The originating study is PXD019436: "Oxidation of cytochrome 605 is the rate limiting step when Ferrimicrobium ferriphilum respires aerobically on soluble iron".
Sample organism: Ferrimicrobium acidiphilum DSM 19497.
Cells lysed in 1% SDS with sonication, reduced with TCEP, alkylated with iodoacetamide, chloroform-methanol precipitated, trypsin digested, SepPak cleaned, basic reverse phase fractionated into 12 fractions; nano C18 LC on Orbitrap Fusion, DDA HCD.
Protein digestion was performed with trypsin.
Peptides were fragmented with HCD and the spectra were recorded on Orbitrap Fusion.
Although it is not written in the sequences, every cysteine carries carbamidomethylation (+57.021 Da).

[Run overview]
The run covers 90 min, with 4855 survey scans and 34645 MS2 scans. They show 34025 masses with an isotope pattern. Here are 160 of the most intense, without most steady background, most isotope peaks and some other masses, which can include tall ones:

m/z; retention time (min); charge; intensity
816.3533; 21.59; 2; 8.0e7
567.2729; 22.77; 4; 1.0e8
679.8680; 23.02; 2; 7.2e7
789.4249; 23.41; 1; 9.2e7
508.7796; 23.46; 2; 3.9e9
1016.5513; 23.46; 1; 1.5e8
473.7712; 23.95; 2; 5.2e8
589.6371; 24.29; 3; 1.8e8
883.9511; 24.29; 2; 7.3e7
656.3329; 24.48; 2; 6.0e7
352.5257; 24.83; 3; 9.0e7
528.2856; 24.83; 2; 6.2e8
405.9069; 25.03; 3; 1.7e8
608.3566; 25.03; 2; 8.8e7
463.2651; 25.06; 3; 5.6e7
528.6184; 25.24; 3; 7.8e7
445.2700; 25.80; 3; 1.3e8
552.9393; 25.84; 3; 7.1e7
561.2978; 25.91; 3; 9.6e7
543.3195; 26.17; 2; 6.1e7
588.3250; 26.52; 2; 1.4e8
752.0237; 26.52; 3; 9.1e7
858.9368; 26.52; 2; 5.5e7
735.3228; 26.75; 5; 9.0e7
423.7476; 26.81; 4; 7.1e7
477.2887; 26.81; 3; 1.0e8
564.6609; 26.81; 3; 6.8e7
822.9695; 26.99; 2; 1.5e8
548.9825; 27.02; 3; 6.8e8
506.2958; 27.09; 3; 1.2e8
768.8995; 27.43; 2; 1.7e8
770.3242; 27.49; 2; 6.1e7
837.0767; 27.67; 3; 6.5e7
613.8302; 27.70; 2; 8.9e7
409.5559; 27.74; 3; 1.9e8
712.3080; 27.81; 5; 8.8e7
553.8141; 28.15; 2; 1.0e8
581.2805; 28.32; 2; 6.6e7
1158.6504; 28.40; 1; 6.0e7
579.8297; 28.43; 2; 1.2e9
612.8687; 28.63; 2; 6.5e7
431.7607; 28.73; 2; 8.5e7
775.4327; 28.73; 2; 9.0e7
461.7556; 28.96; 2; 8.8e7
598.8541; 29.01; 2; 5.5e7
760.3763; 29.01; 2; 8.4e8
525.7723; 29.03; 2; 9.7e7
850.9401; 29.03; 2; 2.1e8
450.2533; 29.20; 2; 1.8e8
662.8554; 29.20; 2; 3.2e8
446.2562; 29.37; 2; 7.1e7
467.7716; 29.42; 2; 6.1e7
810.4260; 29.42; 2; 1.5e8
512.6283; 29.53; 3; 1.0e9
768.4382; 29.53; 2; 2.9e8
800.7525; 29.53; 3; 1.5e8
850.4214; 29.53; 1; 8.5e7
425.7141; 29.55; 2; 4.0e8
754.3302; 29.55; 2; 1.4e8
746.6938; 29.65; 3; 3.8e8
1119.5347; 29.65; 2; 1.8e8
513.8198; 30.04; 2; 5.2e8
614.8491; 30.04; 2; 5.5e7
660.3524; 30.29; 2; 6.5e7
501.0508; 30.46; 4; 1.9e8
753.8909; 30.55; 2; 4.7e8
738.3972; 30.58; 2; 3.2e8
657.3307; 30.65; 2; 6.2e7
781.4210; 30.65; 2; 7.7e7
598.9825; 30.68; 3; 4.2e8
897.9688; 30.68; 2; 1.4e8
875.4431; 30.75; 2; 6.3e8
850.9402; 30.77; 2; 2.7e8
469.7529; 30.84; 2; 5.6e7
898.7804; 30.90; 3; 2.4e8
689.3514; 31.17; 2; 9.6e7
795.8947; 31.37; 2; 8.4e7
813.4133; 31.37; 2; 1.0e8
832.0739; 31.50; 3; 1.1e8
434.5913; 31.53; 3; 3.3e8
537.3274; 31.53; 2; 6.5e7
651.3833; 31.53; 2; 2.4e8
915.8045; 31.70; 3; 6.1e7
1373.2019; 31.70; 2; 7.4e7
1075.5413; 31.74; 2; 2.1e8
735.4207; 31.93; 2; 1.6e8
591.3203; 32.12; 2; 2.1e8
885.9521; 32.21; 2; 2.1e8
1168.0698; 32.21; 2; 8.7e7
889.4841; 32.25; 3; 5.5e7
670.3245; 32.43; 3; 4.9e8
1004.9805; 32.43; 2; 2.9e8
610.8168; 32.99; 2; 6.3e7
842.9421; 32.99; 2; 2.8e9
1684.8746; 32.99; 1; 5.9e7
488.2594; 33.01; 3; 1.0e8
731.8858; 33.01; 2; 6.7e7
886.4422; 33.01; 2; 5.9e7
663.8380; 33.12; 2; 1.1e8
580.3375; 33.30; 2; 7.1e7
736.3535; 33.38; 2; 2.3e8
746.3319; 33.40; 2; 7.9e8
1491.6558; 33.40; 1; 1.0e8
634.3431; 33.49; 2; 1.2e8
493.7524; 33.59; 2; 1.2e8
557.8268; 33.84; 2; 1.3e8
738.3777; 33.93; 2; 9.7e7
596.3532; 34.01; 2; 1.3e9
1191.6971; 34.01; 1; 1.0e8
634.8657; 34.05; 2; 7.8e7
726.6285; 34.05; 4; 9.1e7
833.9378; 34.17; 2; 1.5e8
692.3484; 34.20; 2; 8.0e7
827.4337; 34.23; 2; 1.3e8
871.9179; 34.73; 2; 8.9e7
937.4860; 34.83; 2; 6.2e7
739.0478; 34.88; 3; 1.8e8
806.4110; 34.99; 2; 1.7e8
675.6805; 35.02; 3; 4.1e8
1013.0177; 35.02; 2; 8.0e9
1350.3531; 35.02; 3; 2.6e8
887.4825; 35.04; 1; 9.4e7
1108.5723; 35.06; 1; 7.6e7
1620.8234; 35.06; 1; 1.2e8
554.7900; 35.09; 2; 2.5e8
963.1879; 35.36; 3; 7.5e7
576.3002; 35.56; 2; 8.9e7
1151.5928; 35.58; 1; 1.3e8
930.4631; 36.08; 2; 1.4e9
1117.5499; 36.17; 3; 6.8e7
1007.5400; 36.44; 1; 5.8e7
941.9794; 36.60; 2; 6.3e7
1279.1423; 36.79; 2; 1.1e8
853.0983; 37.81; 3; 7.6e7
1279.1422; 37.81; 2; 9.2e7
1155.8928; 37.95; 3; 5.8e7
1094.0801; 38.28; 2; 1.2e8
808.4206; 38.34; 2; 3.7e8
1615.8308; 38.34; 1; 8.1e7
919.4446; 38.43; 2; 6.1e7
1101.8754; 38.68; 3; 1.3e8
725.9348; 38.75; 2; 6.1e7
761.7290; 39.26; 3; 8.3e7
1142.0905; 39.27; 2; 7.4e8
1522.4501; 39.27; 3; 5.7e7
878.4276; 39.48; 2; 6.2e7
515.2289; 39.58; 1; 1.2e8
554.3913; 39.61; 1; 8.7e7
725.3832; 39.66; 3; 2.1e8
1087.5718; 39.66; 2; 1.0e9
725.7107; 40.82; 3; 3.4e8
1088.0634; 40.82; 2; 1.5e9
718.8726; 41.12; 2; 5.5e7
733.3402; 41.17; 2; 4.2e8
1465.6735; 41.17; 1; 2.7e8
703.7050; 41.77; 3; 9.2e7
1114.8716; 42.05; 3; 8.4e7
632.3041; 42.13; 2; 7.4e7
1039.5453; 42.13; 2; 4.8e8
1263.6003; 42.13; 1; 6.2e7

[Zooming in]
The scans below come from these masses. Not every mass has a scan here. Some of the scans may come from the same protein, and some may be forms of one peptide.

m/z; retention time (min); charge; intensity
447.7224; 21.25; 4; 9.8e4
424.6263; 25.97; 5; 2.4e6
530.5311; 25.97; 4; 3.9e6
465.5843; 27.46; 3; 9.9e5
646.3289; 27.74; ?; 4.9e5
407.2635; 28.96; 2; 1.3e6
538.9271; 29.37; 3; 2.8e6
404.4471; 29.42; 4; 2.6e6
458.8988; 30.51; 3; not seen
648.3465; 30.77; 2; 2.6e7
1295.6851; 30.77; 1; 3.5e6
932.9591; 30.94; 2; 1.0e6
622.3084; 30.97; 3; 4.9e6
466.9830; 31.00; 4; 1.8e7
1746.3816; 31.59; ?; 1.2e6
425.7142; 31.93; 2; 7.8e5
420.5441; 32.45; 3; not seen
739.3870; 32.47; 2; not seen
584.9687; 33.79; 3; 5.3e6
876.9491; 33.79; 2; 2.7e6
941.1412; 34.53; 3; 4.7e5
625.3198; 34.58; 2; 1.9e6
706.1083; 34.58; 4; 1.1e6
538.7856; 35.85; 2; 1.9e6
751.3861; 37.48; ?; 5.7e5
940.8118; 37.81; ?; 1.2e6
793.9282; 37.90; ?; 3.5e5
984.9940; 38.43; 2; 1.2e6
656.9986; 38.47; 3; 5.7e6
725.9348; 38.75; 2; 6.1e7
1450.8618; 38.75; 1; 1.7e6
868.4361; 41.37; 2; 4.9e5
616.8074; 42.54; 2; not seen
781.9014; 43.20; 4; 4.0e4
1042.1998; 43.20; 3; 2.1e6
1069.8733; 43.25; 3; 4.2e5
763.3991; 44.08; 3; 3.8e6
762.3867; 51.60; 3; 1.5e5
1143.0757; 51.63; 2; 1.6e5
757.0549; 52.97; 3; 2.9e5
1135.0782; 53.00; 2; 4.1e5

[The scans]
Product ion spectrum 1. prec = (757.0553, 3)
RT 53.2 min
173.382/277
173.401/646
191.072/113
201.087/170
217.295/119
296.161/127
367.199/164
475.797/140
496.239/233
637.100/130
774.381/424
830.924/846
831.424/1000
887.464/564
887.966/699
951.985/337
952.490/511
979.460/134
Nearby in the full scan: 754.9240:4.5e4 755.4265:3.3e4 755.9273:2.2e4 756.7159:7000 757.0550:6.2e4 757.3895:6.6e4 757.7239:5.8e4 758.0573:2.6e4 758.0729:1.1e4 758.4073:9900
Proposed sequence: (pyro)-QALAEIISQVEALDMDEVRR [0.90]
Assigned peaks: [(774.381, "y13^2"), (830.924, "y14^2"), (887.464, "y15^2"), (951.985, "y16^2"), (296.161, "b3"), (367.199, "b4"), (496.239, "b5"), (201.087, "AE internal"), (831.424, "y14^2+i"), (887.966, "y15^2+i"), (952.490, "y16^2+i")]

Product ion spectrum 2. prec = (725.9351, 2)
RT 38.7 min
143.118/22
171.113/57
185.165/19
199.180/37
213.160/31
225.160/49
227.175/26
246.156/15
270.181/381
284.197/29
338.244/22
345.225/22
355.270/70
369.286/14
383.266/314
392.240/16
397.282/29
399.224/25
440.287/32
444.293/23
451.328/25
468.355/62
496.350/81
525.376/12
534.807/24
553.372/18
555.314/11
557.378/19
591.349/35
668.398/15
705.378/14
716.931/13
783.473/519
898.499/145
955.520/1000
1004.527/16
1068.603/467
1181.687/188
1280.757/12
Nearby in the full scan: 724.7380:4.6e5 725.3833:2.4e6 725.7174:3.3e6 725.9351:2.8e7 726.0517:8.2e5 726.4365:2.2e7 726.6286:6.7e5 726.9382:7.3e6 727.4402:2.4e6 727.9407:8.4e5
Proposed sequence: GLVLIGDPEIVVAR [0.99]
Assigned peaks: [(246.156, "y2"), (345.225, "y3"), (444.293, "y4"), (557.378, "y5"), (783.473, "y7"), (392.240, "y7^2"), (898.499, "y8"), (955.520, "y9"), (1068.603, "y10"), (534.807, "y10^2"), (1181.687, "y11"), (591.349, "y11^2"), (1280.757, "y12"), (171.113, "b2"), (270.181, "b3"), (383.266, "b4"), (496.350, "b5"), (553.372, "b6"), (668.398, "b7"), (143.118, "a2"), (355.270, "a4"), (468.355, "a5"), (525.376, "a6"), (716.931, "parent-18^2"), (185.165, "LV-28 internal"), (199.180, "LI-28 internal"), (213.160, "LV internal"), (227.175, "LI internal"), (284.197, "LIG internal"), (399.224, "LIGD internal")]

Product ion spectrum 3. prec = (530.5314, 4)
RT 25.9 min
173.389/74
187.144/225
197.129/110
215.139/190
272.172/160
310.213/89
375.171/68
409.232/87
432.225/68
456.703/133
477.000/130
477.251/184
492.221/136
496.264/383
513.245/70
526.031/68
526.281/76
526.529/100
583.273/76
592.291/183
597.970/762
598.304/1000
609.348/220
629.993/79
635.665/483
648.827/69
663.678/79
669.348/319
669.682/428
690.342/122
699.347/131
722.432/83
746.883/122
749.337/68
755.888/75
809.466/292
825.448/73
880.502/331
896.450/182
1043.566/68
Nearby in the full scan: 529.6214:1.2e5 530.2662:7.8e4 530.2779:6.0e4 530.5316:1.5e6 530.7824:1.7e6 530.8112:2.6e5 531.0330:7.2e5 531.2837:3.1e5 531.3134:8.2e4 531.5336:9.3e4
Proposed sequence: LTLPERDNHYASLISHPR [0.99]
Assigned peaks: [(272.172, "y2"), (409.232, "y3"), (496.264, "y4"), (609.348, "y5"), (722.432, "y6"), (809.466, "y7"), (880.502, "y8"), (1043.566, "y9"), (432.225, "y11^3"), (896.450, "y15^2"), (597.970, "y15^3"), (635.665, "y16^3"), (477.000, "y16^4"), (669.348, "y17^3"), (215.139, "b2"), (825.448, "b7"), (699.347, "b12^2"), (755.888, "b13^2"), (197.129, "b2-18"), (310.213, "b3-18"), (690.342, "b12-18^2"), (746.883, "b13-18^2"), (187.144, "a2"), (526.031, "parent-18^4"), (526.281, "parent-17^4"), (749.337, "PERDNH internal"), (477.251, "y16^4+i"), (526.529, "parent-17^4+i"), (598.304, "y15^3+i"), (669.682, "y17^3+i")]

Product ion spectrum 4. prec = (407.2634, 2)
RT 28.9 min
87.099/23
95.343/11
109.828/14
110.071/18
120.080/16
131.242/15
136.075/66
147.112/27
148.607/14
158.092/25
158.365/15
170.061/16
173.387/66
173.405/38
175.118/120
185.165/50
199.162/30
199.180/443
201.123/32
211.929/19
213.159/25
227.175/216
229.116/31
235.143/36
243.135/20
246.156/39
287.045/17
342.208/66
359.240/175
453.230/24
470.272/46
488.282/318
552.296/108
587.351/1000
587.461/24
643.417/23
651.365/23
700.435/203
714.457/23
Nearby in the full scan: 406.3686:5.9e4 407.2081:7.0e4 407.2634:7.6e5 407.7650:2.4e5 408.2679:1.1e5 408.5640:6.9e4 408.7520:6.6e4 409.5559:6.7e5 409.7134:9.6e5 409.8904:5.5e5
Proposed sequence: LLVELAR [0.99]
Assigned peaks: [(175.118, "y1"), (246.156, "y2"), (359.240, "y3"), (488.282, "y4"), (587.351, "y5"), (700.435, "y6"), (227.175, "b2"), (158.092, "y1-17"), (470.272, "y4-18"), (199.180, "a2"), (185.165, "LV-28 internal"), (213.159, "LV internal"), (243.135, "EL internal")]

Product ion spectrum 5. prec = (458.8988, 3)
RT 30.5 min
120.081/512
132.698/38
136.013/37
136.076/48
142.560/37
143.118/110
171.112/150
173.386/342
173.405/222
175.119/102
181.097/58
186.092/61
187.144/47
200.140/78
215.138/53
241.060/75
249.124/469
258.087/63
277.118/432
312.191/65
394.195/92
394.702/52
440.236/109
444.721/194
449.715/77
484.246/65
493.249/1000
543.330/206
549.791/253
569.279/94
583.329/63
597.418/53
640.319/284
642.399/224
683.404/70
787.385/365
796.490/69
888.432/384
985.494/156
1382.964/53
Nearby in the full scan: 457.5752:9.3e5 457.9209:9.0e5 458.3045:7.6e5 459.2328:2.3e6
Proposed sequence: FELPTFAEHQR [0.99]
Assigned peaks: [(175.119, "y1"), (440.236, "y3"), (569.279, "y4"), (640.319, "y5"), (787.385, "y6"), (394.195, "y6^2"), (888.432, "y7"), (444.721, "y7^2"), (985.494, "y8"), (493.249, "y8^2"), (549.791, "y9^2"), (277.118, "b2"), (484.246, "y8-18^2"), (249.124, "a2"), (312.191, "LPT internal"), (120.081, "imm(F)")]

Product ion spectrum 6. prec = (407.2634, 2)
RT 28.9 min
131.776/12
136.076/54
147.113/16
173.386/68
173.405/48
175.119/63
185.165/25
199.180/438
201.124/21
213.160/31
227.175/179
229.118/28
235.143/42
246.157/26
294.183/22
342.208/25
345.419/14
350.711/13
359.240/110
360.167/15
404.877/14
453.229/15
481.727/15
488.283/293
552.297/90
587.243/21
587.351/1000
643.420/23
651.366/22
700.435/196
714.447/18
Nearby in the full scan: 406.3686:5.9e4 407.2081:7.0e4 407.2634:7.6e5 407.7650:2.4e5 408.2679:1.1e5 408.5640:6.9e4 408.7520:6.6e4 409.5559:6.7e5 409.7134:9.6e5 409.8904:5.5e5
The same precursor as scan 4 and at about the same time. Recurring here: that scan's b2, y1, y2, y3, y4, y5 and y6.
Proposed sequence: LLVELAR [0.99]
Assigned peaks: [(175.119, "y1"), (246.157, "y2"), (359.240, "y3"), (488.283, "y4"), (587.351, "y5"), (700.435, "y6"), (227.175, "b2"), (199.180, "a2"), (185.165, "LV-28 internal"), (201.124, "VE-28 internal"), (213.160, "LV internal"), (229.118, "VE internal")]

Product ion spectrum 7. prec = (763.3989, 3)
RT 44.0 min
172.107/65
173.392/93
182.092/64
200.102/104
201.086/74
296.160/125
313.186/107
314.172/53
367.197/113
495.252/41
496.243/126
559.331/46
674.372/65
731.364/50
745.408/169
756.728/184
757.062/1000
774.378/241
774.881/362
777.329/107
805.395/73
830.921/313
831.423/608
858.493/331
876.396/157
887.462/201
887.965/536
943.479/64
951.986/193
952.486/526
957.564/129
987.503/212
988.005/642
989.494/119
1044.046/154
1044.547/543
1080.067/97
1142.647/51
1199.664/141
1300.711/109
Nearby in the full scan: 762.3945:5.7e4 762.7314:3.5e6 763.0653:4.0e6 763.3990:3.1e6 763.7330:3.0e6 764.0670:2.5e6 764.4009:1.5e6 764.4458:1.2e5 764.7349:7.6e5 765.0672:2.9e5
Proposed sequence: QALAEIISQVEALDMDEVRR isolated at M+2 [0.90]
Assigned peaks: [(559.331, "y4"), (805.395, "y6"), (774.378, "y13^2"), (830.921, "y14^2"), (887.462, "y15^2"), (951.986, "y16^2"), (987.503, "y17^2"), (1044.046, "y18^2"), (200.102, "b2"), (313.186, "b3"), (943.479, "y16-17^2"), (182.092, "b2-18"), (296.160, "b3-17"), (367.197, "b4-17"), (495.252, "b5-18"), (496.243, "b5-17"), (172.107, "a2"), (756.728, "parent-18^3"), (757.062, "parent-17^3"), (201.086, "AE internal"), (314.172, "LAE internal"), (774.881, "y13^2+i"), (831.423, "y14^2+i"), (887.965, "y15^2+i"), (952.486, "y16^2+i"), (988.005, "y17^2+i"), (1044.547, "y18^2+i")]

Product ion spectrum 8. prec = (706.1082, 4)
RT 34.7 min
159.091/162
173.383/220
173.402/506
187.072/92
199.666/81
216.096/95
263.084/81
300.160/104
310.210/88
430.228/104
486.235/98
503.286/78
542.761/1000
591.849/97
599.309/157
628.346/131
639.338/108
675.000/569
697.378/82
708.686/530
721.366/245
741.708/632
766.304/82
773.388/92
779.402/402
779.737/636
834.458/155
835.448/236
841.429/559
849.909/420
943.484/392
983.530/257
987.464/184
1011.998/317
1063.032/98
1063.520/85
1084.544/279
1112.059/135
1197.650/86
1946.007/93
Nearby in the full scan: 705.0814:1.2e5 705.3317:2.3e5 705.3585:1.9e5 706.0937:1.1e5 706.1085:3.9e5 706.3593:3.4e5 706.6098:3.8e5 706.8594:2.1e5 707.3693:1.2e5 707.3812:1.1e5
Proposed sequence: DAIWLVTPNLPSKDAPIGEDERDNR [0.90]
Assigned peaks: [(849.909, "y15^2"), (1011.998, "y18^2"), (675.000, "y18^3"), (708.686, "y19^3"), (1112.059, "y20^2"), (741.708, "y20^3"), (779.402, "y21^3"), (841.429, "y22^3"), (187.072, "b2"), (300.160, "b3"), (486.235, "b4"), (159.091, "imm(W)"), (779.737, "y21^3+i")]

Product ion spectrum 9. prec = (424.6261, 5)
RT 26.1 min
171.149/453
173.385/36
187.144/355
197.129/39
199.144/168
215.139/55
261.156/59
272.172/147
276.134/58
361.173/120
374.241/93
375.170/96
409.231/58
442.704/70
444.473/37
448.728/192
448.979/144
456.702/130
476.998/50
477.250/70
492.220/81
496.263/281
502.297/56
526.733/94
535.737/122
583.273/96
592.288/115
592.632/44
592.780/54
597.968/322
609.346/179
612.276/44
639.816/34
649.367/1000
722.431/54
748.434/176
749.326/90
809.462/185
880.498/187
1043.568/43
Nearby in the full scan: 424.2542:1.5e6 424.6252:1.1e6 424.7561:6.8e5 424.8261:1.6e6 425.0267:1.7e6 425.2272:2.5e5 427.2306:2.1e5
Same neutral mass as scan 3, at another charge and at about the same time. Shared peaks include scan 3's y3, y4, y5, y6, y7, y8, y9 and y15^3.
Proposed sequence: LTLPERDNHYASLISHPR [0.99]
Assigned peaks: [(272.172, "y2"), (409.231, "y3"), (496.263, "y4"), (609.346, "y5"), (722.431, "y6"), (809.462, "y7"), (880.498, "y8"), (1043.568, "y9"), (597.968, "y15^3"), (215.139, "b2"), (197.129, "b2-18"), (187.144, "a2"), (612.276, "PERDN internal")]

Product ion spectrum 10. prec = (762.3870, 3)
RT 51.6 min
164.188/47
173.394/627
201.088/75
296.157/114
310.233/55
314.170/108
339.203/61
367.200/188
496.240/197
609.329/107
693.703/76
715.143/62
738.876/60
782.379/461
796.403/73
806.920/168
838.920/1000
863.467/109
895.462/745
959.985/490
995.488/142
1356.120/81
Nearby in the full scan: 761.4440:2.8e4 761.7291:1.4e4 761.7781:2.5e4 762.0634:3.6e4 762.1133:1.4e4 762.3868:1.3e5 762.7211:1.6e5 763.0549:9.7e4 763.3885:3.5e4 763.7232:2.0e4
Compared with scan 1, this peptide measures about 16.00 Da heavier. The peaks in common include scan 1's b3, b4 and b5. Shifted by that mass, divided by the ion's charge: that scan's y13^2 to 782.379, y14^2 to 838.920, y15^2 to 895.462, y16^2 to 959.985.
Proposed sequence: (pyro)-QALAEIISQVEALDM(ox)DEVRR [0.90]
Assigned peaks: [(782.379, "y13^2"), (838.920, "y14^2"), (895.462, "y15^2"), (959.985, "y16^2"), (995.488, "y17^2"), (296.157, "b3"), (367.200, "b4"), (496.240, "b5"), (609.329, "b6"), (806.920, "y14-64^2"), (863.467, "y15-64^2"), (339.203, "a4"), (201.088, "AE internal"), (314.170, "LAE internal")]

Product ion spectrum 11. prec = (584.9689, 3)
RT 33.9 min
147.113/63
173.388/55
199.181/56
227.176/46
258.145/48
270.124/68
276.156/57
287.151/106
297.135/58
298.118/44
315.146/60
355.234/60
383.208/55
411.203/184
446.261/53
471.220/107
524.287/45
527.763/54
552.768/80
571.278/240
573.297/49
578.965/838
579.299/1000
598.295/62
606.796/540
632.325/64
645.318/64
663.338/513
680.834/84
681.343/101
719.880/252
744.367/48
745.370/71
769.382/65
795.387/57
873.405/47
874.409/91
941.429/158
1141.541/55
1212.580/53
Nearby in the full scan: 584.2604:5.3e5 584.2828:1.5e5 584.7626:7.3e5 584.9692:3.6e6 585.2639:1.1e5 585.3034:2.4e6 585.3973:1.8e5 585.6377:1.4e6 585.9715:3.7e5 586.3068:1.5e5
Proposed sequence: QWILASLGDHADAVEK [0.99]
Assigned peaks: [(147.113, "y1"), (276.156, "y2"), (446.261, "y4"), (632.325, "y6"), (769.382, "y7"), (941.429, "y9"), (471.220, "y9^2"), (527.763, "y10^2"), (1141.541, "y11"), (571.278, "y11^2"), (1212.580, "y12"), (606.796, "y12^2"), (663.338, "y13^2"), (719.880, "y14^2"), (315.146, "b2"), (258.145, "y2-18"), (297.135, "b2-18"), (298.118, "b2-17"), (411.203, "b3-17"), (524.287, "b4-17"), (645.318, "b12-18^2"), (680.834, "b13-18^2"), (795.387, "b15-17^2"), (287.151, "a2"), (578.965, "parent-18^3"), (579.299, "parent-17^3"), (199.181, "IL-28 internal"), (227.176, "IL internal")]

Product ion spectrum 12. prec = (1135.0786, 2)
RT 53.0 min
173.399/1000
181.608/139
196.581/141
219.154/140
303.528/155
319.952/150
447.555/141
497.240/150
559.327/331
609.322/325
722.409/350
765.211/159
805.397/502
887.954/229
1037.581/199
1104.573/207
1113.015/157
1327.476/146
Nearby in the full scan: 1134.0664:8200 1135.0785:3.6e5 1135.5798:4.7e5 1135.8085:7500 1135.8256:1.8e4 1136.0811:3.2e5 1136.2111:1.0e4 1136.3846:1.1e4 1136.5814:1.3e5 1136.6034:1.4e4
Proposed sequence: (pyro)-QALAEIISQVEALDMDEVRR [0.60]
Assigned peaks: [(559.327, "y4"), (805.397, "y6"), (609.322, "b6"), (722.409, "b7")]

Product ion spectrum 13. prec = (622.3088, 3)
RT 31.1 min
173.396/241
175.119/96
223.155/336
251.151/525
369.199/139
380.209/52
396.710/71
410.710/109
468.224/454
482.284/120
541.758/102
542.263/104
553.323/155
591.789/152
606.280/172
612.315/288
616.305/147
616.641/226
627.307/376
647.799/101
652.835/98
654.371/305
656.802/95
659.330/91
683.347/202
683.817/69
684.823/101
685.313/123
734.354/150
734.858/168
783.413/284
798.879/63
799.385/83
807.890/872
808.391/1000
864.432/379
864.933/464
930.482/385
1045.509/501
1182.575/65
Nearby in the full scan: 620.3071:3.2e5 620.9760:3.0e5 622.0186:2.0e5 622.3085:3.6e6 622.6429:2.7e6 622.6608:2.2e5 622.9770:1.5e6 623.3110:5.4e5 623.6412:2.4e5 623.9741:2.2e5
Proposed sequence: HLFVDAHDFETALGHR [0.99]
Assigned peaks: [(175.119, "y1"), (369.199, "y3"), (482.284, "y4"), (553.323, "y5"), (654.371, "y6"), (783.413, "y7"), (930.482, "y8"), (1045.509, "y9"), (1182.575, "y10"), (591.789, "y10^2"), (627.307, "y11^2"), (684.823, "y12^2"), (734.354, "y13^2"), (807.890, "y14^2"), (864.432, "y15^2"), (251.151, "b2"), (612.315, "b5"), (683.347, "b6"), (410.710, "b7^2"), (468.224, "b8^2"), (541.758, "b9^2"), (606.280, "b10^2"), (656.802, "b11^2"), (798.879, "y14-18^2"), (380.209, "b3-18"), (647.799, "b11-18^2"), (223.155, "a2"), (616.305, "parent-18^3"), (542.263, "b9^2+i"), (616.641, "parent-18^3+i"), (734.858, "y13^2+i"), (799.385, "y14-18^2+i"), (808.391, "y14^2+i"), (864.933, "y15^2+i")]

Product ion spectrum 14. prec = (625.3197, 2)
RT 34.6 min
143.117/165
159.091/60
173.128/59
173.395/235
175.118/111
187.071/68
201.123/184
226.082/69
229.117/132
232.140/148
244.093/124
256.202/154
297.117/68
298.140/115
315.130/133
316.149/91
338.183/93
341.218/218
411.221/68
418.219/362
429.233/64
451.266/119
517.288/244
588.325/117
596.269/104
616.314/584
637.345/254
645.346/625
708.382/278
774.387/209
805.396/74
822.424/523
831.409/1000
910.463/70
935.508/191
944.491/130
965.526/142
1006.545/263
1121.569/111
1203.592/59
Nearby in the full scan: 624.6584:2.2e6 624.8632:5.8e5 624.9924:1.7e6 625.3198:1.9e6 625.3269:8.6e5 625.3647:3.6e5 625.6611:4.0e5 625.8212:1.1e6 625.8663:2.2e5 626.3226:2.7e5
Proposed sequence: QDALNAWIYR [0.99]
Assigned peaks: [(175.118, "y1"), (338.183, "y2"), (451.266, "y3"), (637.345, "y4"), (708.382, "y5"), (822.424, "y6"), (935.508, "y7"), (1006.545, "y8"), (1121.569, "y9"), (244.093, "b2"), (315.130, "b3"), (805.396, "y6-17"), (226.082, "b2-18"), (297.117, "b3-18"), (596.269, "b6-17"), (616.314, "parent-18^2"), (187.071, "DA internal"), (159.091, "imm(W)")]
Looks chimeric with: VESIVAAGGGSLGEGAVWGR, 3+, precursor 624.66. Ions: b2 229.117, y2 232.140, b3 316.149, y3 418.219, b4 429.233, y4 517.288, y5 588.325, y6 645.346, y7 774.387, y8 831.409, y9 944.491

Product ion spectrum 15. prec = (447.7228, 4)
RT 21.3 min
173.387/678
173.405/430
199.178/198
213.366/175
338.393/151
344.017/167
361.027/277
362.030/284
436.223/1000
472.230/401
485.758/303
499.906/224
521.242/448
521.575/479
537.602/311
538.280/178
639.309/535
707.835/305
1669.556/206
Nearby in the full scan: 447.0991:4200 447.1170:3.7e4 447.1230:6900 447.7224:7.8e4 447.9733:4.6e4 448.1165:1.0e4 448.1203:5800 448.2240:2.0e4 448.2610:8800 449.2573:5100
Proposed sequence: LIM(ox)HCFVGGPEEARR [0.90]
Assigned peaks: [(436.223, "y8^2"), (485.758, "y9^2"), (639.309, "y11^2"), (707.835, "y12^2"), (472.230, "y12^3"), (521.242, "y13^3"), (199.178, "a2"), (521.575, "y13^3+i")]

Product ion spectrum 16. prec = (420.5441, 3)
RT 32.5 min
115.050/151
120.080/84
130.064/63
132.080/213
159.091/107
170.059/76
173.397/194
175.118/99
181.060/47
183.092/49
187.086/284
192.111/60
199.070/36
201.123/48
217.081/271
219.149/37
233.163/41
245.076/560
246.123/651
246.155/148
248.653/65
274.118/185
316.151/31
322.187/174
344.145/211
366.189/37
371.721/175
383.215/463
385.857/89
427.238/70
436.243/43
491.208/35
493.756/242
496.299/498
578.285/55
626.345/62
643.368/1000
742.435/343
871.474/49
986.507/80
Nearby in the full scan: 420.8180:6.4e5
Proposed sequence: SWDEVFLHAR [0.99]
Assigned peaks: [(175.118, "y1"), (246.155, "y2"), (383.215, "y3"), (192.111, "y3^2"), (496.299, "y4"), (248.653, "y4^2"), (643.368, "y5"), (322.187, "y5^2"), (742.435, "y6"), (371.721, "y6^2"), (871.474, "y7"), (436.243, "y7^2"), (986.507, "y8"), (493.756, "y8^2"), (274.118, "b2"), (366.189, "y3-17"), (626.345, "y5-17"), (427.238, "y7-18^2"), (578.285, "y9-17^2"), (246.123, "a2"), (217.081, "DE-28 internal"), (245.076, "DE internal"), (344.145, "DEV internal"), (120.080, "imm(F)"), (159.091, "imm(W)")]

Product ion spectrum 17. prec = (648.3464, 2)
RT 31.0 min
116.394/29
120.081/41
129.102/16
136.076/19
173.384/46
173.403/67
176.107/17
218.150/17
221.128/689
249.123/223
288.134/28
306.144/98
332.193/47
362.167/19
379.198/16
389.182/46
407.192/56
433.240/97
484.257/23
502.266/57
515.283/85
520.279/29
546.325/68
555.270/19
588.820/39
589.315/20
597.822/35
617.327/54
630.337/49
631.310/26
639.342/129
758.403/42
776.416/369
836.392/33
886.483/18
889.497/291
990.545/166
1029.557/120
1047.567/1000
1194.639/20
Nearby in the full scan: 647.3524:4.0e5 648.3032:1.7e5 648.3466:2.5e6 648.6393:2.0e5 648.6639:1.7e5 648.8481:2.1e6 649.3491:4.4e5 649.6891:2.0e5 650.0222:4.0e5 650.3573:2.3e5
Proposed sequence: TFGTLETLTNAK [0.99]
Assigned peaks: [(218.150, "y2"), (332.193, "y3"), (433.240, "y4"), (546.325, "y5"), (776.416, "y7"), (889.497, "y8"), (990.545, "y9"), (1047.567, "y10"), (1194.639, "y11"), (597.822, "y11^2"), (249.123, "b2"), (306.144, "b3"), (407.192, "b4"), (520.279, "b5"), (129.102, "y1-18"), (758.403, "y7-18"), (1029.557, "y10-18"), (515.283, "y10-18^2"), (588.820, "y11-18^2"), (288.134, "b3-18"), (389.182, "b4-18"), (502.266, "b5-18"), (631.310, "b6-18"), (221.128, "a2"), (379.198, "a4"), (639.342, "parent-18^2"), (120.081, "imm(F)")]

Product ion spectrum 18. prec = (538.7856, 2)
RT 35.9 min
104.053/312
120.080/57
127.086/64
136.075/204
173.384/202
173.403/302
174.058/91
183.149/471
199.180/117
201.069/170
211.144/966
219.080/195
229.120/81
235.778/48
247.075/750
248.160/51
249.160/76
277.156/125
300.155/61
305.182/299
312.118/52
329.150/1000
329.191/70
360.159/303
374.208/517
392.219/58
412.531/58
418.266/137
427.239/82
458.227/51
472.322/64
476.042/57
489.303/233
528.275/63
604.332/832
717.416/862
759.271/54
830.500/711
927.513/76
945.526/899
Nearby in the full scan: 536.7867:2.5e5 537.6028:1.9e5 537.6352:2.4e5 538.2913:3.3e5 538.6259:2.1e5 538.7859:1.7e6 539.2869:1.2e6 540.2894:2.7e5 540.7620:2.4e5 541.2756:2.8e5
Proposed sequence: MDLLDAIGTK [0.99]
Assigned peaks: [(248.160, "y2"), (305.182, "y3"), (418.266, "y4"), (489.303, "y5"), (604.332, "y6"), (717.416, "y7"), (830.500, "y8"), (945.526, "y9"), (247.075, "b2"), (360.159, "b3"), (927.513, "y9-18"), (219.080, "a2"), (229.120, "DL internal"), (300.155, "LDA internal"), (104.053, "imm(M)")]

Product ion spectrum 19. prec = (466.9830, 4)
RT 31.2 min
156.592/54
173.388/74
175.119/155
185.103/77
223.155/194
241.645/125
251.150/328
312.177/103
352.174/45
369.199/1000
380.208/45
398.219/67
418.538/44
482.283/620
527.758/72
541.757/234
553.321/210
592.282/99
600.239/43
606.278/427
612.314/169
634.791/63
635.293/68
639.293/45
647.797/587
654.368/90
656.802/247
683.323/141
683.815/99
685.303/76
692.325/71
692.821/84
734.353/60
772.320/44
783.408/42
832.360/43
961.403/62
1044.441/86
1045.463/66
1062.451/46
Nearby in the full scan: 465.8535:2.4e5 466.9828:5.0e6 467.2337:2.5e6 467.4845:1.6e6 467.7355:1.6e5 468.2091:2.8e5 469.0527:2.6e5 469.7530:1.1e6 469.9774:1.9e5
Same neutral mass as scan 13, at another charge and at about the same time. Shared peaks include that scan's b11^2, y1, y3, y4, y5, y6, y7 and y13^2.
Proposed sequence: HLFVDAHDFETALGHR [0.99]
Assigned peaks: [(175.119, "y1"), (312.177, "y2"), (156.592, "y2^2"), (369.199, "y3"), (185.103, "y3^2"), (482.283, "y4"), (241.645, "y4^2"), (553.321, "y5"), (654.368, "y6"), (783.408, "y7"), (418.538, "y11^3"), (734.353, "y13^2"), (251.150, "b2"), (398.219, "b3"), (612.314, "b5"), (541.757, "b9^2"), (606.278, "b10^2"), (656.802, "b11^2"), (692.325, "b12^2"), (352.174, "y3-17"), (380.208, "b3-18"), (647.797, "b11-18^2"), (223.155, "a2"), (692.821, "b12^2+i")]

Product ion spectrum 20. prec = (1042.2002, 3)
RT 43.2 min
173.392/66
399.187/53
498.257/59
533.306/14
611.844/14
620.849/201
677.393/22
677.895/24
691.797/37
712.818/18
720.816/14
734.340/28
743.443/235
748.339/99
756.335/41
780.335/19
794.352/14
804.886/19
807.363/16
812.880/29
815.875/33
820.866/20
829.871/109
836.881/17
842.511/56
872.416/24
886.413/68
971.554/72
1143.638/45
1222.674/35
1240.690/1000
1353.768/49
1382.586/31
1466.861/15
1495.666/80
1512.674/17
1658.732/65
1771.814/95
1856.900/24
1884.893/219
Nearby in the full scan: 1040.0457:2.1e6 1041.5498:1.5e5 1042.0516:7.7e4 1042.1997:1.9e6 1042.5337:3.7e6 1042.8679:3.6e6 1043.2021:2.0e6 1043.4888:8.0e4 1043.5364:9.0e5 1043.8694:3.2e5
Proposed sequence: FADEAYAVERDDLYLIPTAEVPLTSLGR [0.90]
Assigned peaks: [(533.306, "y5"), (743.443, "y7"), (842.511, "y8"), (971.554, "y9"), (1143.638, "y11"), (1240.690, "y12"), (620.849, "y12^2"), (1353.768, "y13"), (677.393, "y13^2"), (1466.861, "y14"), (1382.586, "b12"), (691.797, "b12^2"), (1495.666, "b13"), (748.339, "b13^2"), (1658.732, "b14"), (829.871, "b14^2"), (1771.814, "b15"), (886.413, "b15^2"), (1884.893, "b16"), (1222.674, "y12-18"), (611.844, "y12-18^2"), (820.866, "b14-18^2"), (1856.900, "a16"), (399.187, "PTAE internal"), (498.257, "PTAEV internal"), (677.895, "y13^2+i")]

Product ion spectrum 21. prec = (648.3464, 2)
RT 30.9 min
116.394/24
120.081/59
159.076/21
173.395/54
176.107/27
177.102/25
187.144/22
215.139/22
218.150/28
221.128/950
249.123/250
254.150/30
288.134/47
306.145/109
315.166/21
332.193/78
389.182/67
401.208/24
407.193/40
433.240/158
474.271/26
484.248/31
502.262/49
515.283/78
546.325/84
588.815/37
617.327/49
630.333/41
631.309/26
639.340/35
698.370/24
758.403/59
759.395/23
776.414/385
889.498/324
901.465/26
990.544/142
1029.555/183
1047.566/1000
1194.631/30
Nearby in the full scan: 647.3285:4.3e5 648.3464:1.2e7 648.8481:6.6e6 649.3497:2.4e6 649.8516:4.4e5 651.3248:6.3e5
Same precursor as scan 17 and at about the same time. Shared peaks include scan 17's y3, y4, y5, y7, y8, y9, y10 and y11.
Proposed sequence: TFGTLETLTNAK [0.99]
Assigned peaks: [(218.150, "y2"), (332.193, "y3"), (433.240, "y4"), (546.325, "y5"), (776.414, "y7"), (889.498, "y8"), (990.544, "y9"), (1047.566, "y10"), (1194.631, "y11"), (249.123, "b2"), (306.145, "b3"), (407.193, "b4"), (315.166, "y3-17"), (758.403, "y7-18"), (759.395, "y7-17"), (1029.555, "y10-18"), (515.283, "y10-18^2"), (588.815, "y11-18^2"), (288.134, "b3-18"), (389.182, "b4-18"), (502.262, "b5-18"), (631.309, "b6-18"), (221.128, "a2"), (639.340, "parent-18^2"), (159.076, "GT internal"), (187.144, "TL-28 internal"), (215.139, "TL internal"), (120.081, "imm(F)")]

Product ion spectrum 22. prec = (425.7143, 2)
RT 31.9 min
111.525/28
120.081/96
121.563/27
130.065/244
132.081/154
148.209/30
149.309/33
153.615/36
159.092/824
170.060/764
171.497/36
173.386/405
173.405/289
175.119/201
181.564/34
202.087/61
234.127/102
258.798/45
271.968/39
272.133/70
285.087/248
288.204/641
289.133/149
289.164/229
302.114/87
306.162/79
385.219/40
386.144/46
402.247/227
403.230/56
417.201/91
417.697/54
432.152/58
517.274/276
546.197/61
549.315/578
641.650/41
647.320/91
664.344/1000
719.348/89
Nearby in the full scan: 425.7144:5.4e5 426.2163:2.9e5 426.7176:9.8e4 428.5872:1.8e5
Proposed sequence: WDFIGGR [0.99]
Assigned peaks: [(175.119, "y1"), (289.164, "y3"), (402.247, "y4"), (549.315, "y5"), (664.344, "y6"), (302.114, "b2"), (272.133, "y3-17"), (385.219, "y4-17"), (647.320, "y6-17"), (417.201, "parent-17^2"), (120.081, "imm(F)"), (159.092, "imm(W)")]

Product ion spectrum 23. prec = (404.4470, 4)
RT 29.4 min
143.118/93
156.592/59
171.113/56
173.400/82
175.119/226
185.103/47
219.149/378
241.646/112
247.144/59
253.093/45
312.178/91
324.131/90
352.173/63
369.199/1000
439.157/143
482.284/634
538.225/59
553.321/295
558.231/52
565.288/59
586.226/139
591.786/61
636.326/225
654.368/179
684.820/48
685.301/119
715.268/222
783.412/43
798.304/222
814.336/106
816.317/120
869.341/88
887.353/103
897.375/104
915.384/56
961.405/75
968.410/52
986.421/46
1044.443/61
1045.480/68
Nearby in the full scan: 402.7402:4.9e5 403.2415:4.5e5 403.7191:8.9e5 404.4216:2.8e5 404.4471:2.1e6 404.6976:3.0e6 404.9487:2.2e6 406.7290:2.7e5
Relative to scan 19, the neutral mass is about 250.14 Da lighter. Shared peaks include scan 19's y2^2, y3, y3^2, y4, y4^2, y5, y6 and y7.
Proposed sequence: FVDAHDFETALGHR [0.99]
Assigned peaks: [(175.119, "y1"), (312.178, "y2"), (156.592, "y2^2"), (369.199, "y3"), (185.103, "y3^2"), (482.284, "y4"), (241.646, "y4^2"), (553.321, "y5"), (654.368, "y6"), (783.412, "y7"), (591.786, "y10^2"), (684.820, "y12^2"), (247.144, "b2"), (685.301, "b6"), (961.405, "b8"), (352.173, "y3-17"), (1044.443, "b9-18"), (219.149, "a2"), (143.118, "LG-28 internal"), (171.113, "LG internal"), (253.093, "HD internal"), (324.131, "DAH internal"), (439.157, "DAHD internal")]

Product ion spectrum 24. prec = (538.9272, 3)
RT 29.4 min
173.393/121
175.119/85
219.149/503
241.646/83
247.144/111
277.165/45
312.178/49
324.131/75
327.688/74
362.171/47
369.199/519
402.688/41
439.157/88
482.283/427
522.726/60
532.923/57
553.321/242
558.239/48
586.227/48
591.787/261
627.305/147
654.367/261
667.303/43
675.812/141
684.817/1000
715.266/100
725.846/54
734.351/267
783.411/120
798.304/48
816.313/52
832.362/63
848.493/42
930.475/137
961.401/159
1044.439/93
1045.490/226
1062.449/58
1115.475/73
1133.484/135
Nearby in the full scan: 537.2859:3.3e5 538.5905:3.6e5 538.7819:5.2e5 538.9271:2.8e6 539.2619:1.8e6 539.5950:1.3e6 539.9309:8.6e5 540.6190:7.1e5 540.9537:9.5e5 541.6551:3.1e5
Same neutral mass as scan 23, at another charge and at about the same time. Shared peaks include scan 23's y3, y4, y4^2, y5, y6, y7, y10^2 and y12^2.
Proposed sequence: FVDAHDFETALGHR [0.99]
Assigned peaks: [(175.119, "y1"), (312.178, "y2"), (369.199, "y3"), (482.283, "y4"), (241.646, "y4^2"), (553.321, "y5"), (277.165, "y5^2"), (654.367, "y6"), (327.688, "y6^2"), (783.411, "y7"), (930.475, "y8"), (591.787, "y10^2"), (627.305, "y11^2"), (684.817, "y12^2"), (734.351, "y13^2"), (247.144, "b2"), (362.171, "b3"), (832.362, "b7"), (961.401, "b8"), (1062.449, "b9"), (1133.484, "b10"), (675.812, "y12-18^2"), (1044.439, "b9-18"), (522.726, "b9-18^2"), (1115.475, "b10-18"), (558.239, "b10-18^2"), (219.149, "a2"), (532.923, "parent-18^3"), (324.131, "DAH internal"), (439.157, "DAHD internal")]

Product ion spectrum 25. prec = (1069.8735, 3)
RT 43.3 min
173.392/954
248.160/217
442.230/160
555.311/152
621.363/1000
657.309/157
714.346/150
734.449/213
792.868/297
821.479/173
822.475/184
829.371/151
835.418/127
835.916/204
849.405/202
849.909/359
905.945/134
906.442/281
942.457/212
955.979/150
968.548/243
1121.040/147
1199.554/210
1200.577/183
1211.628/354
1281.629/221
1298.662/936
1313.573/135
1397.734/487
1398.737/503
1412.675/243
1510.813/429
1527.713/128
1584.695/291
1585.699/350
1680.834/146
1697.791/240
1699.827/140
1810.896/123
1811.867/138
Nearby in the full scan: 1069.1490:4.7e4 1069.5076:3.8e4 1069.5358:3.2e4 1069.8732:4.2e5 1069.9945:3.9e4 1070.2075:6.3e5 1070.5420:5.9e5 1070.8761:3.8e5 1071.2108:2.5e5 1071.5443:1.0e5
Proposed sequence: AREELDDLQEGGVDGILVSNEFSLPYLTK [0.99]
Assigned peaks: [(248.160, "y2"), (621.363, "y5"), (734.449, "y6"), (821.479, "y7"), (968.548, "y8"), (1211.628, "y10"), (1298.662, "y11"), (1397.734, "y12"), (1510.813, "y13"), (714.346, "b6"), (829.371, "b7"), (942.457, "b8"), (1199.554, "b10"), (1313.573, "b12"), (657.309, "b12^2"), (1412.675, "b13"), (1527.713, "b14"), (1584.695, "b15"), (792.868, "b15^2"), (1697.791, "b16"), (849.405, "b16^2"), (1810.896, "b17"), (905.945, "b17^2"), (1281.629, "y11-17"), (822.475, "y7+i"), (849.909, "b16^2+i"), (906.442, "b17^2+i"), (1398.737, "y12+i"), (1585.699, "b15+i")]

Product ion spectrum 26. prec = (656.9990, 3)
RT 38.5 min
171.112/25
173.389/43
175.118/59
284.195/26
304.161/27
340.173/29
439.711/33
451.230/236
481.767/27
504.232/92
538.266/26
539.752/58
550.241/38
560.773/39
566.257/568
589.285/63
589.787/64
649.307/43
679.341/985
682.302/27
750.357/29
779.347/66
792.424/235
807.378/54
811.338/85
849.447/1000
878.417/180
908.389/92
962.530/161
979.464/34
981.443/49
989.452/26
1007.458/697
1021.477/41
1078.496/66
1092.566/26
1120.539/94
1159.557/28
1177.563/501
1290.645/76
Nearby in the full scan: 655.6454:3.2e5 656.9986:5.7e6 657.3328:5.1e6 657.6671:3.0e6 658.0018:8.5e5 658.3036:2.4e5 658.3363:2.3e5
Proposed sequence: VPHWETGAELGILDFER [0.99]
Assigned peaks: [(175.118, "y1"), (304.161, "y2"), (451.230, "y3"), (566.257, "y4"), (679.341, "y5"), (340.173, "y5^2"), (792.424, "y6"), (849.447, "y7"), (962.530, "y8"), (481.767, "y8^2"), (649.307, "b5"), (750.357, "b6"), (807.378, "b7"), (878.417, "b8"), (439.711, "b8^2"), (1007.458, "b9"), (504.232, "b9^2"), (1120.539, "b10"), (560.773, "b10^2"), (1177.563, "b11"), (589.285, "b11^2"), (1290.645, "b12"), (989.452, "b9-18"), (1159.557, "b11-18"), (979.464, "a9"), (171.112, "LG internal"), (284.195, "LGI internal"), (550.241, "PHWE internal"), (589.787, "b11^2+i")]

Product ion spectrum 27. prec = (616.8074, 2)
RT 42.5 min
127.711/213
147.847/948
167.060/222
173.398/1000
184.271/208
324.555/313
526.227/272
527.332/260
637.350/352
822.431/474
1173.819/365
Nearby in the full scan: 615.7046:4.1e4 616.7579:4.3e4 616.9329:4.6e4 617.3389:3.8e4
Proposed sequence: (pyro)-QDALNAWIYR [0.60]
Assigned peaks: [(637.350, "y4"), (822.431, "y6")]

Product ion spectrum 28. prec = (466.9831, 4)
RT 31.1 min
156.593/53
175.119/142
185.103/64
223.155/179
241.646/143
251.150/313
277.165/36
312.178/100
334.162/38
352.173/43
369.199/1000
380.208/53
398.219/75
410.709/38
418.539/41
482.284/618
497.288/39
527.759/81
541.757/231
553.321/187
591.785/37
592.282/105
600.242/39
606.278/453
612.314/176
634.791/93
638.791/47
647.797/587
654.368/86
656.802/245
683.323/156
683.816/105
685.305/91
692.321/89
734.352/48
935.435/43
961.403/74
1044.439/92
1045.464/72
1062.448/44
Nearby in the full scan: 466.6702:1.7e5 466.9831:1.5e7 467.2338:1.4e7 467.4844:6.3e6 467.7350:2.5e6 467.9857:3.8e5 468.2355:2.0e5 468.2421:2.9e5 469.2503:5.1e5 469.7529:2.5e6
Same precursor as scan 19 and at about the same time. The peaks in common include scan 19's y3, y3^2, y4, y4^2, y5, y6, y11^3 and y13^2.
Proposed sequence: HLFVDAHDFETALGHR [0.99]
Assigned peaks: [(175.119, "y1"), (312.178, "y2"), (156.593, "y2^2"), (369.199, "y3"), (185.103, "y3^2"), (482.284, "y4"), (241.646, "y4^2"), (553.321, "y5"), (277.165, "y5^2"), (654.368, "y6"), (591.785, "y10^2"), (418.539, "y11^3"), (734.352, "y13^2"), (251.150, "b2"), (398.219, "b3"), (497.288, "b4"), (612.314, "b5"), (410.709, "b7^2"), (935.435, "b8"), (541.757, "b9^2"), (606.278, "b10^2"), (656.802, "b11^2"), (692.321, "b12^2"), (352.173, "y3-17"), (380.208, "b3-18"), (647.797, "b11-18^2"), (223.155, "a2")]

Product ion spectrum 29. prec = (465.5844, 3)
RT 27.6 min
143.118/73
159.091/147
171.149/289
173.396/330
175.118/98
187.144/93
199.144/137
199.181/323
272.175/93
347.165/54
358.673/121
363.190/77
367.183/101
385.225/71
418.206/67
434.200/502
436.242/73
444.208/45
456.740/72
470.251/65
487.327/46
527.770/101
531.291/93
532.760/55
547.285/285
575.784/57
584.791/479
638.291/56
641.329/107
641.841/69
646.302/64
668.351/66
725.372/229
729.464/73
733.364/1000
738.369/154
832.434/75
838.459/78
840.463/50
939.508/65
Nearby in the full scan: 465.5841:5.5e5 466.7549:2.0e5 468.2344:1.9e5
Proposed sequence: LINDTLGHLAGDR [0.99]
Assigned peaks: [(175.118, "y1"), (347.165, "y3"), (418.206, "y4"), (531.291, "y5"), (668.351, "y6"), (725.372, "y7"), (363.190, "y7^2"), (838.459, "y8"), (939.508, "y9"), (470.251, "y9^2"), (527.770, "y10^2"), (584.791, "y11^2"), (641.329, "y12^2"), (575.784, "y11-18^2"), (199.181, "a2"), (444.208, "INDT internal")]

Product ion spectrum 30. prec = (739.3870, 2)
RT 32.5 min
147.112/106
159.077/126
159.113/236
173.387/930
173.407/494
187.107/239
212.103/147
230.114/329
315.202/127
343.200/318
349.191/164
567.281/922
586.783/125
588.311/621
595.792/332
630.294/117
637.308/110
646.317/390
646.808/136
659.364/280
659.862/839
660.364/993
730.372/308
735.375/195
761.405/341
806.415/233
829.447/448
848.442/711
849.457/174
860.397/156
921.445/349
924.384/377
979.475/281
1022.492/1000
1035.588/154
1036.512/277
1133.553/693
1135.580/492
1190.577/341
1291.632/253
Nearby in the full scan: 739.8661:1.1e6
Proposed sequence: SAALLTDAFPSTQR [0.99]
Assigned peaks: [(588.311, "y5"), (735.375, "y6"), (806.415, "y7"), (921.445, "y8"), (1022.492, "y9"), (1135.580, "y10"), (159.077, "b2"), (230.114, "b3"), (343.200, "b4"), (212.103, "b3-18"), (315.202, "a4")]

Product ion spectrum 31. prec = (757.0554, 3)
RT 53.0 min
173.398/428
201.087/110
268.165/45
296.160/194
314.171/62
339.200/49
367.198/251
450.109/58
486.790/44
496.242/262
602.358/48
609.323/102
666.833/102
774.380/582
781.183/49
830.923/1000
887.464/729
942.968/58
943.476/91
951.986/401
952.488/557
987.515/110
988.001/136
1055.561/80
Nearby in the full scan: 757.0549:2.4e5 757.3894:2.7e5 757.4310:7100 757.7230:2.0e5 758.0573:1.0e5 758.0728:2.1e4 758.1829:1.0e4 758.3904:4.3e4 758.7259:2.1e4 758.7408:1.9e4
The same precursor as scan 1 and at about the same time. Shared peaks include that scan's b3, b4, b5, y13^2, y14^2, y15^2 and y16^2.
Proposed sequence: (pyro)-QALAEIISQVEALDMDEVRR [0.90]
Assigned peaks: [(666.833, "y11^2"), (774.380, "y13^2"), (830.923, "y14^2"), (887.464, "y15^2"), (951.986, "y16^2"), (987.515, "y17^2"), (296.160, "b3"), (367.198, "b4"), (496.242, "b5"), (609.323, "b6"), (943.476, "y16-17^2"), (268.165, "a3"), (201.087, "AE internal"), (314.171, "LAE internal"), (952.488, "y16^2+i")]

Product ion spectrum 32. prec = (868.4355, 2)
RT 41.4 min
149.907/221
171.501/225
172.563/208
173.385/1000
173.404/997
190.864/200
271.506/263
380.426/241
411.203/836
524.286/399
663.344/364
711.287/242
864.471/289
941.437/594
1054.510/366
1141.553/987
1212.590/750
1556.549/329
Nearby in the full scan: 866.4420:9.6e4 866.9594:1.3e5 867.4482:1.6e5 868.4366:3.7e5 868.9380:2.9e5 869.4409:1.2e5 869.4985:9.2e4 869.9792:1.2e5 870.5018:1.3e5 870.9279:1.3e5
Against scan 11, this peptide measures about 17.03 Da lighter. The peaks in common include scan 11's y9, y11, y12 and y13^2.
Proposed sequence: (pyro)-QWILASLGDHADAVEK [0.90]
Assigned peaks: [(941.437, "y9"), (1054.510, "y10"), (1141.553, "y11"), (1212.590, "y12"), (663.344, "y13^2"), (411.203, "b3"), (524.286, "b4")]

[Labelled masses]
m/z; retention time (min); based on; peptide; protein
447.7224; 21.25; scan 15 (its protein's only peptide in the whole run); LIM(ox)HCFVGGPEEARR; ycfH (rests on one peptide)
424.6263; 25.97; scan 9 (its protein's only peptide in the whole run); LTLPERDNHYASLISHPR; fda1 (rests on one peptide)
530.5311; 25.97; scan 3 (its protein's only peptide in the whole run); LTLPERDNHYASLISHPR; fda1 (rests on one peptide)
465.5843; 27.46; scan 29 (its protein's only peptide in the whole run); LINDTLGHLAGDR; yfiN (rests on one peptide)
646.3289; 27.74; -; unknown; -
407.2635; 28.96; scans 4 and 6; LLVELAR; pgi
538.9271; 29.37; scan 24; FVDAHDFETALGHR; rplY
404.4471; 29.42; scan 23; FVDAHDFETALGHR; rplY
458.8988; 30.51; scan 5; FELPTFAEHQR; serS
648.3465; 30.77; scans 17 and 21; TFGTLETLTNAK; pgi
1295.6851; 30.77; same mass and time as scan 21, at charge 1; TFGTLETLTNAK; pgi
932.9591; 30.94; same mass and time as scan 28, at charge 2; HLFVDAHDFETALGHR; rplY
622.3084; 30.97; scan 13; HLFVDAHDFETALGHR; rplY
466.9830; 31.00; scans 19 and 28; HLFVDAHDFETALGHR; rplY
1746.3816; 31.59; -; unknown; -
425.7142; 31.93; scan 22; WDFIGGR; pgi
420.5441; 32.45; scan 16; SWDEVFLHAR; acrC
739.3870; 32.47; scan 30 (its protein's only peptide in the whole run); SAALLTDAFPSTQR; qacA3 (rests on one peptide)
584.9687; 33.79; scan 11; QWILASLGDHADAVEK; pgi
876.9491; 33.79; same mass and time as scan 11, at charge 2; QWILASLGDHADAVEK; pgi
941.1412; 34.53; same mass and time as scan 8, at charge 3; DAIWLVTPNLPSKDAPIGEDERDNR; serS
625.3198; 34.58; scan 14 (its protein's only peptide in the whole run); QDALNAWIYR; eCIS core domain-containing protein (A0A0D8FTE9) (rests on one peptide)
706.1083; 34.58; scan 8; DAIWLVTPNLPSKDAPIGEDERDNR; serS
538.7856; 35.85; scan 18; MDLLDAIGTK; arsA2
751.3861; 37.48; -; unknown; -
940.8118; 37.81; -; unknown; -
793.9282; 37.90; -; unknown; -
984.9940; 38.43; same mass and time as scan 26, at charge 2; VPHWETGAELGILDFER; serS
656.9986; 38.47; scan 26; VPHWETGAELGILDFER; serS
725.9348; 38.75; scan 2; GLVLIGDPEIVVAR; rplY
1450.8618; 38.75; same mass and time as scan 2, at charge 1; GLVLIGDPEIVVAR; rplY
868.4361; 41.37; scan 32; (pyro)-QWILASLGDHADAVEK; pgi
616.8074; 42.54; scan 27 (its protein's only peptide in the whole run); (pyro)-QDALNAWIYR (uncertain); eCIS core domain-containing protein (A0A0D8FTE9), if the peptide is right (rests on one peptide)
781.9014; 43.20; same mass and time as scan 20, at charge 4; FADEAYAVERDDLYLIPTAEVPLTSLGR; serS
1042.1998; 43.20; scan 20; FADEAYAVERDDLYLIPTAEVPLTSLGR; serS
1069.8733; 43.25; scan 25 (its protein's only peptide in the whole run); AREELDDLQEGGVDGILVSNEFSLPYLTK; sgcQ (rests on one peptide)
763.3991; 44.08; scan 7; QALAEIISQVEALDMDEVRR isolated at M+2; trxC
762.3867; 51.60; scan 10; (pyro)-QALAEIISQVEALDM(ox)DEVRR; trxC
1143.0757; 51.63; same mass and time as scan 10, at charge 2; (pyro)-QALAEIISQVEALDM(ox)DEVRR; trxC
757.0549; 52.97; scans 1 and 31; (pyro)-QALAEIISQVEALDMDEVRR; trxC
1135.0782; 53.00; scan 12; (pyro)-QALAEIISQVEALDMDEVRR (uncertain); trxC, if the peptide is right

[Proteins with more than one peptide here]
- Scans 2, 13, 19, 23, 24 and 28: 3 peptides of 50S ribosomal protein L25 (rplY, A0A0D8FUX0). These scans cover residues 39-54 and 156-169 of its 174 residues.
- Scans 4, 6, 11, 17, 21, 22 and 32: 4 peptides of Glucose-6-phosphate isomerase (pgi, A0A0D8FXW8). These scans cover residues 68-74, 213-224, 228-243 and 269-275 of its 551 residues.
- Scans 5, 8, 20 and 26: 4 peptides of Serine--tRNA ligase (serS, A0A0D8FR43). These scans cover residues 100-124, 141-168 and 226-253 of its 447 residues.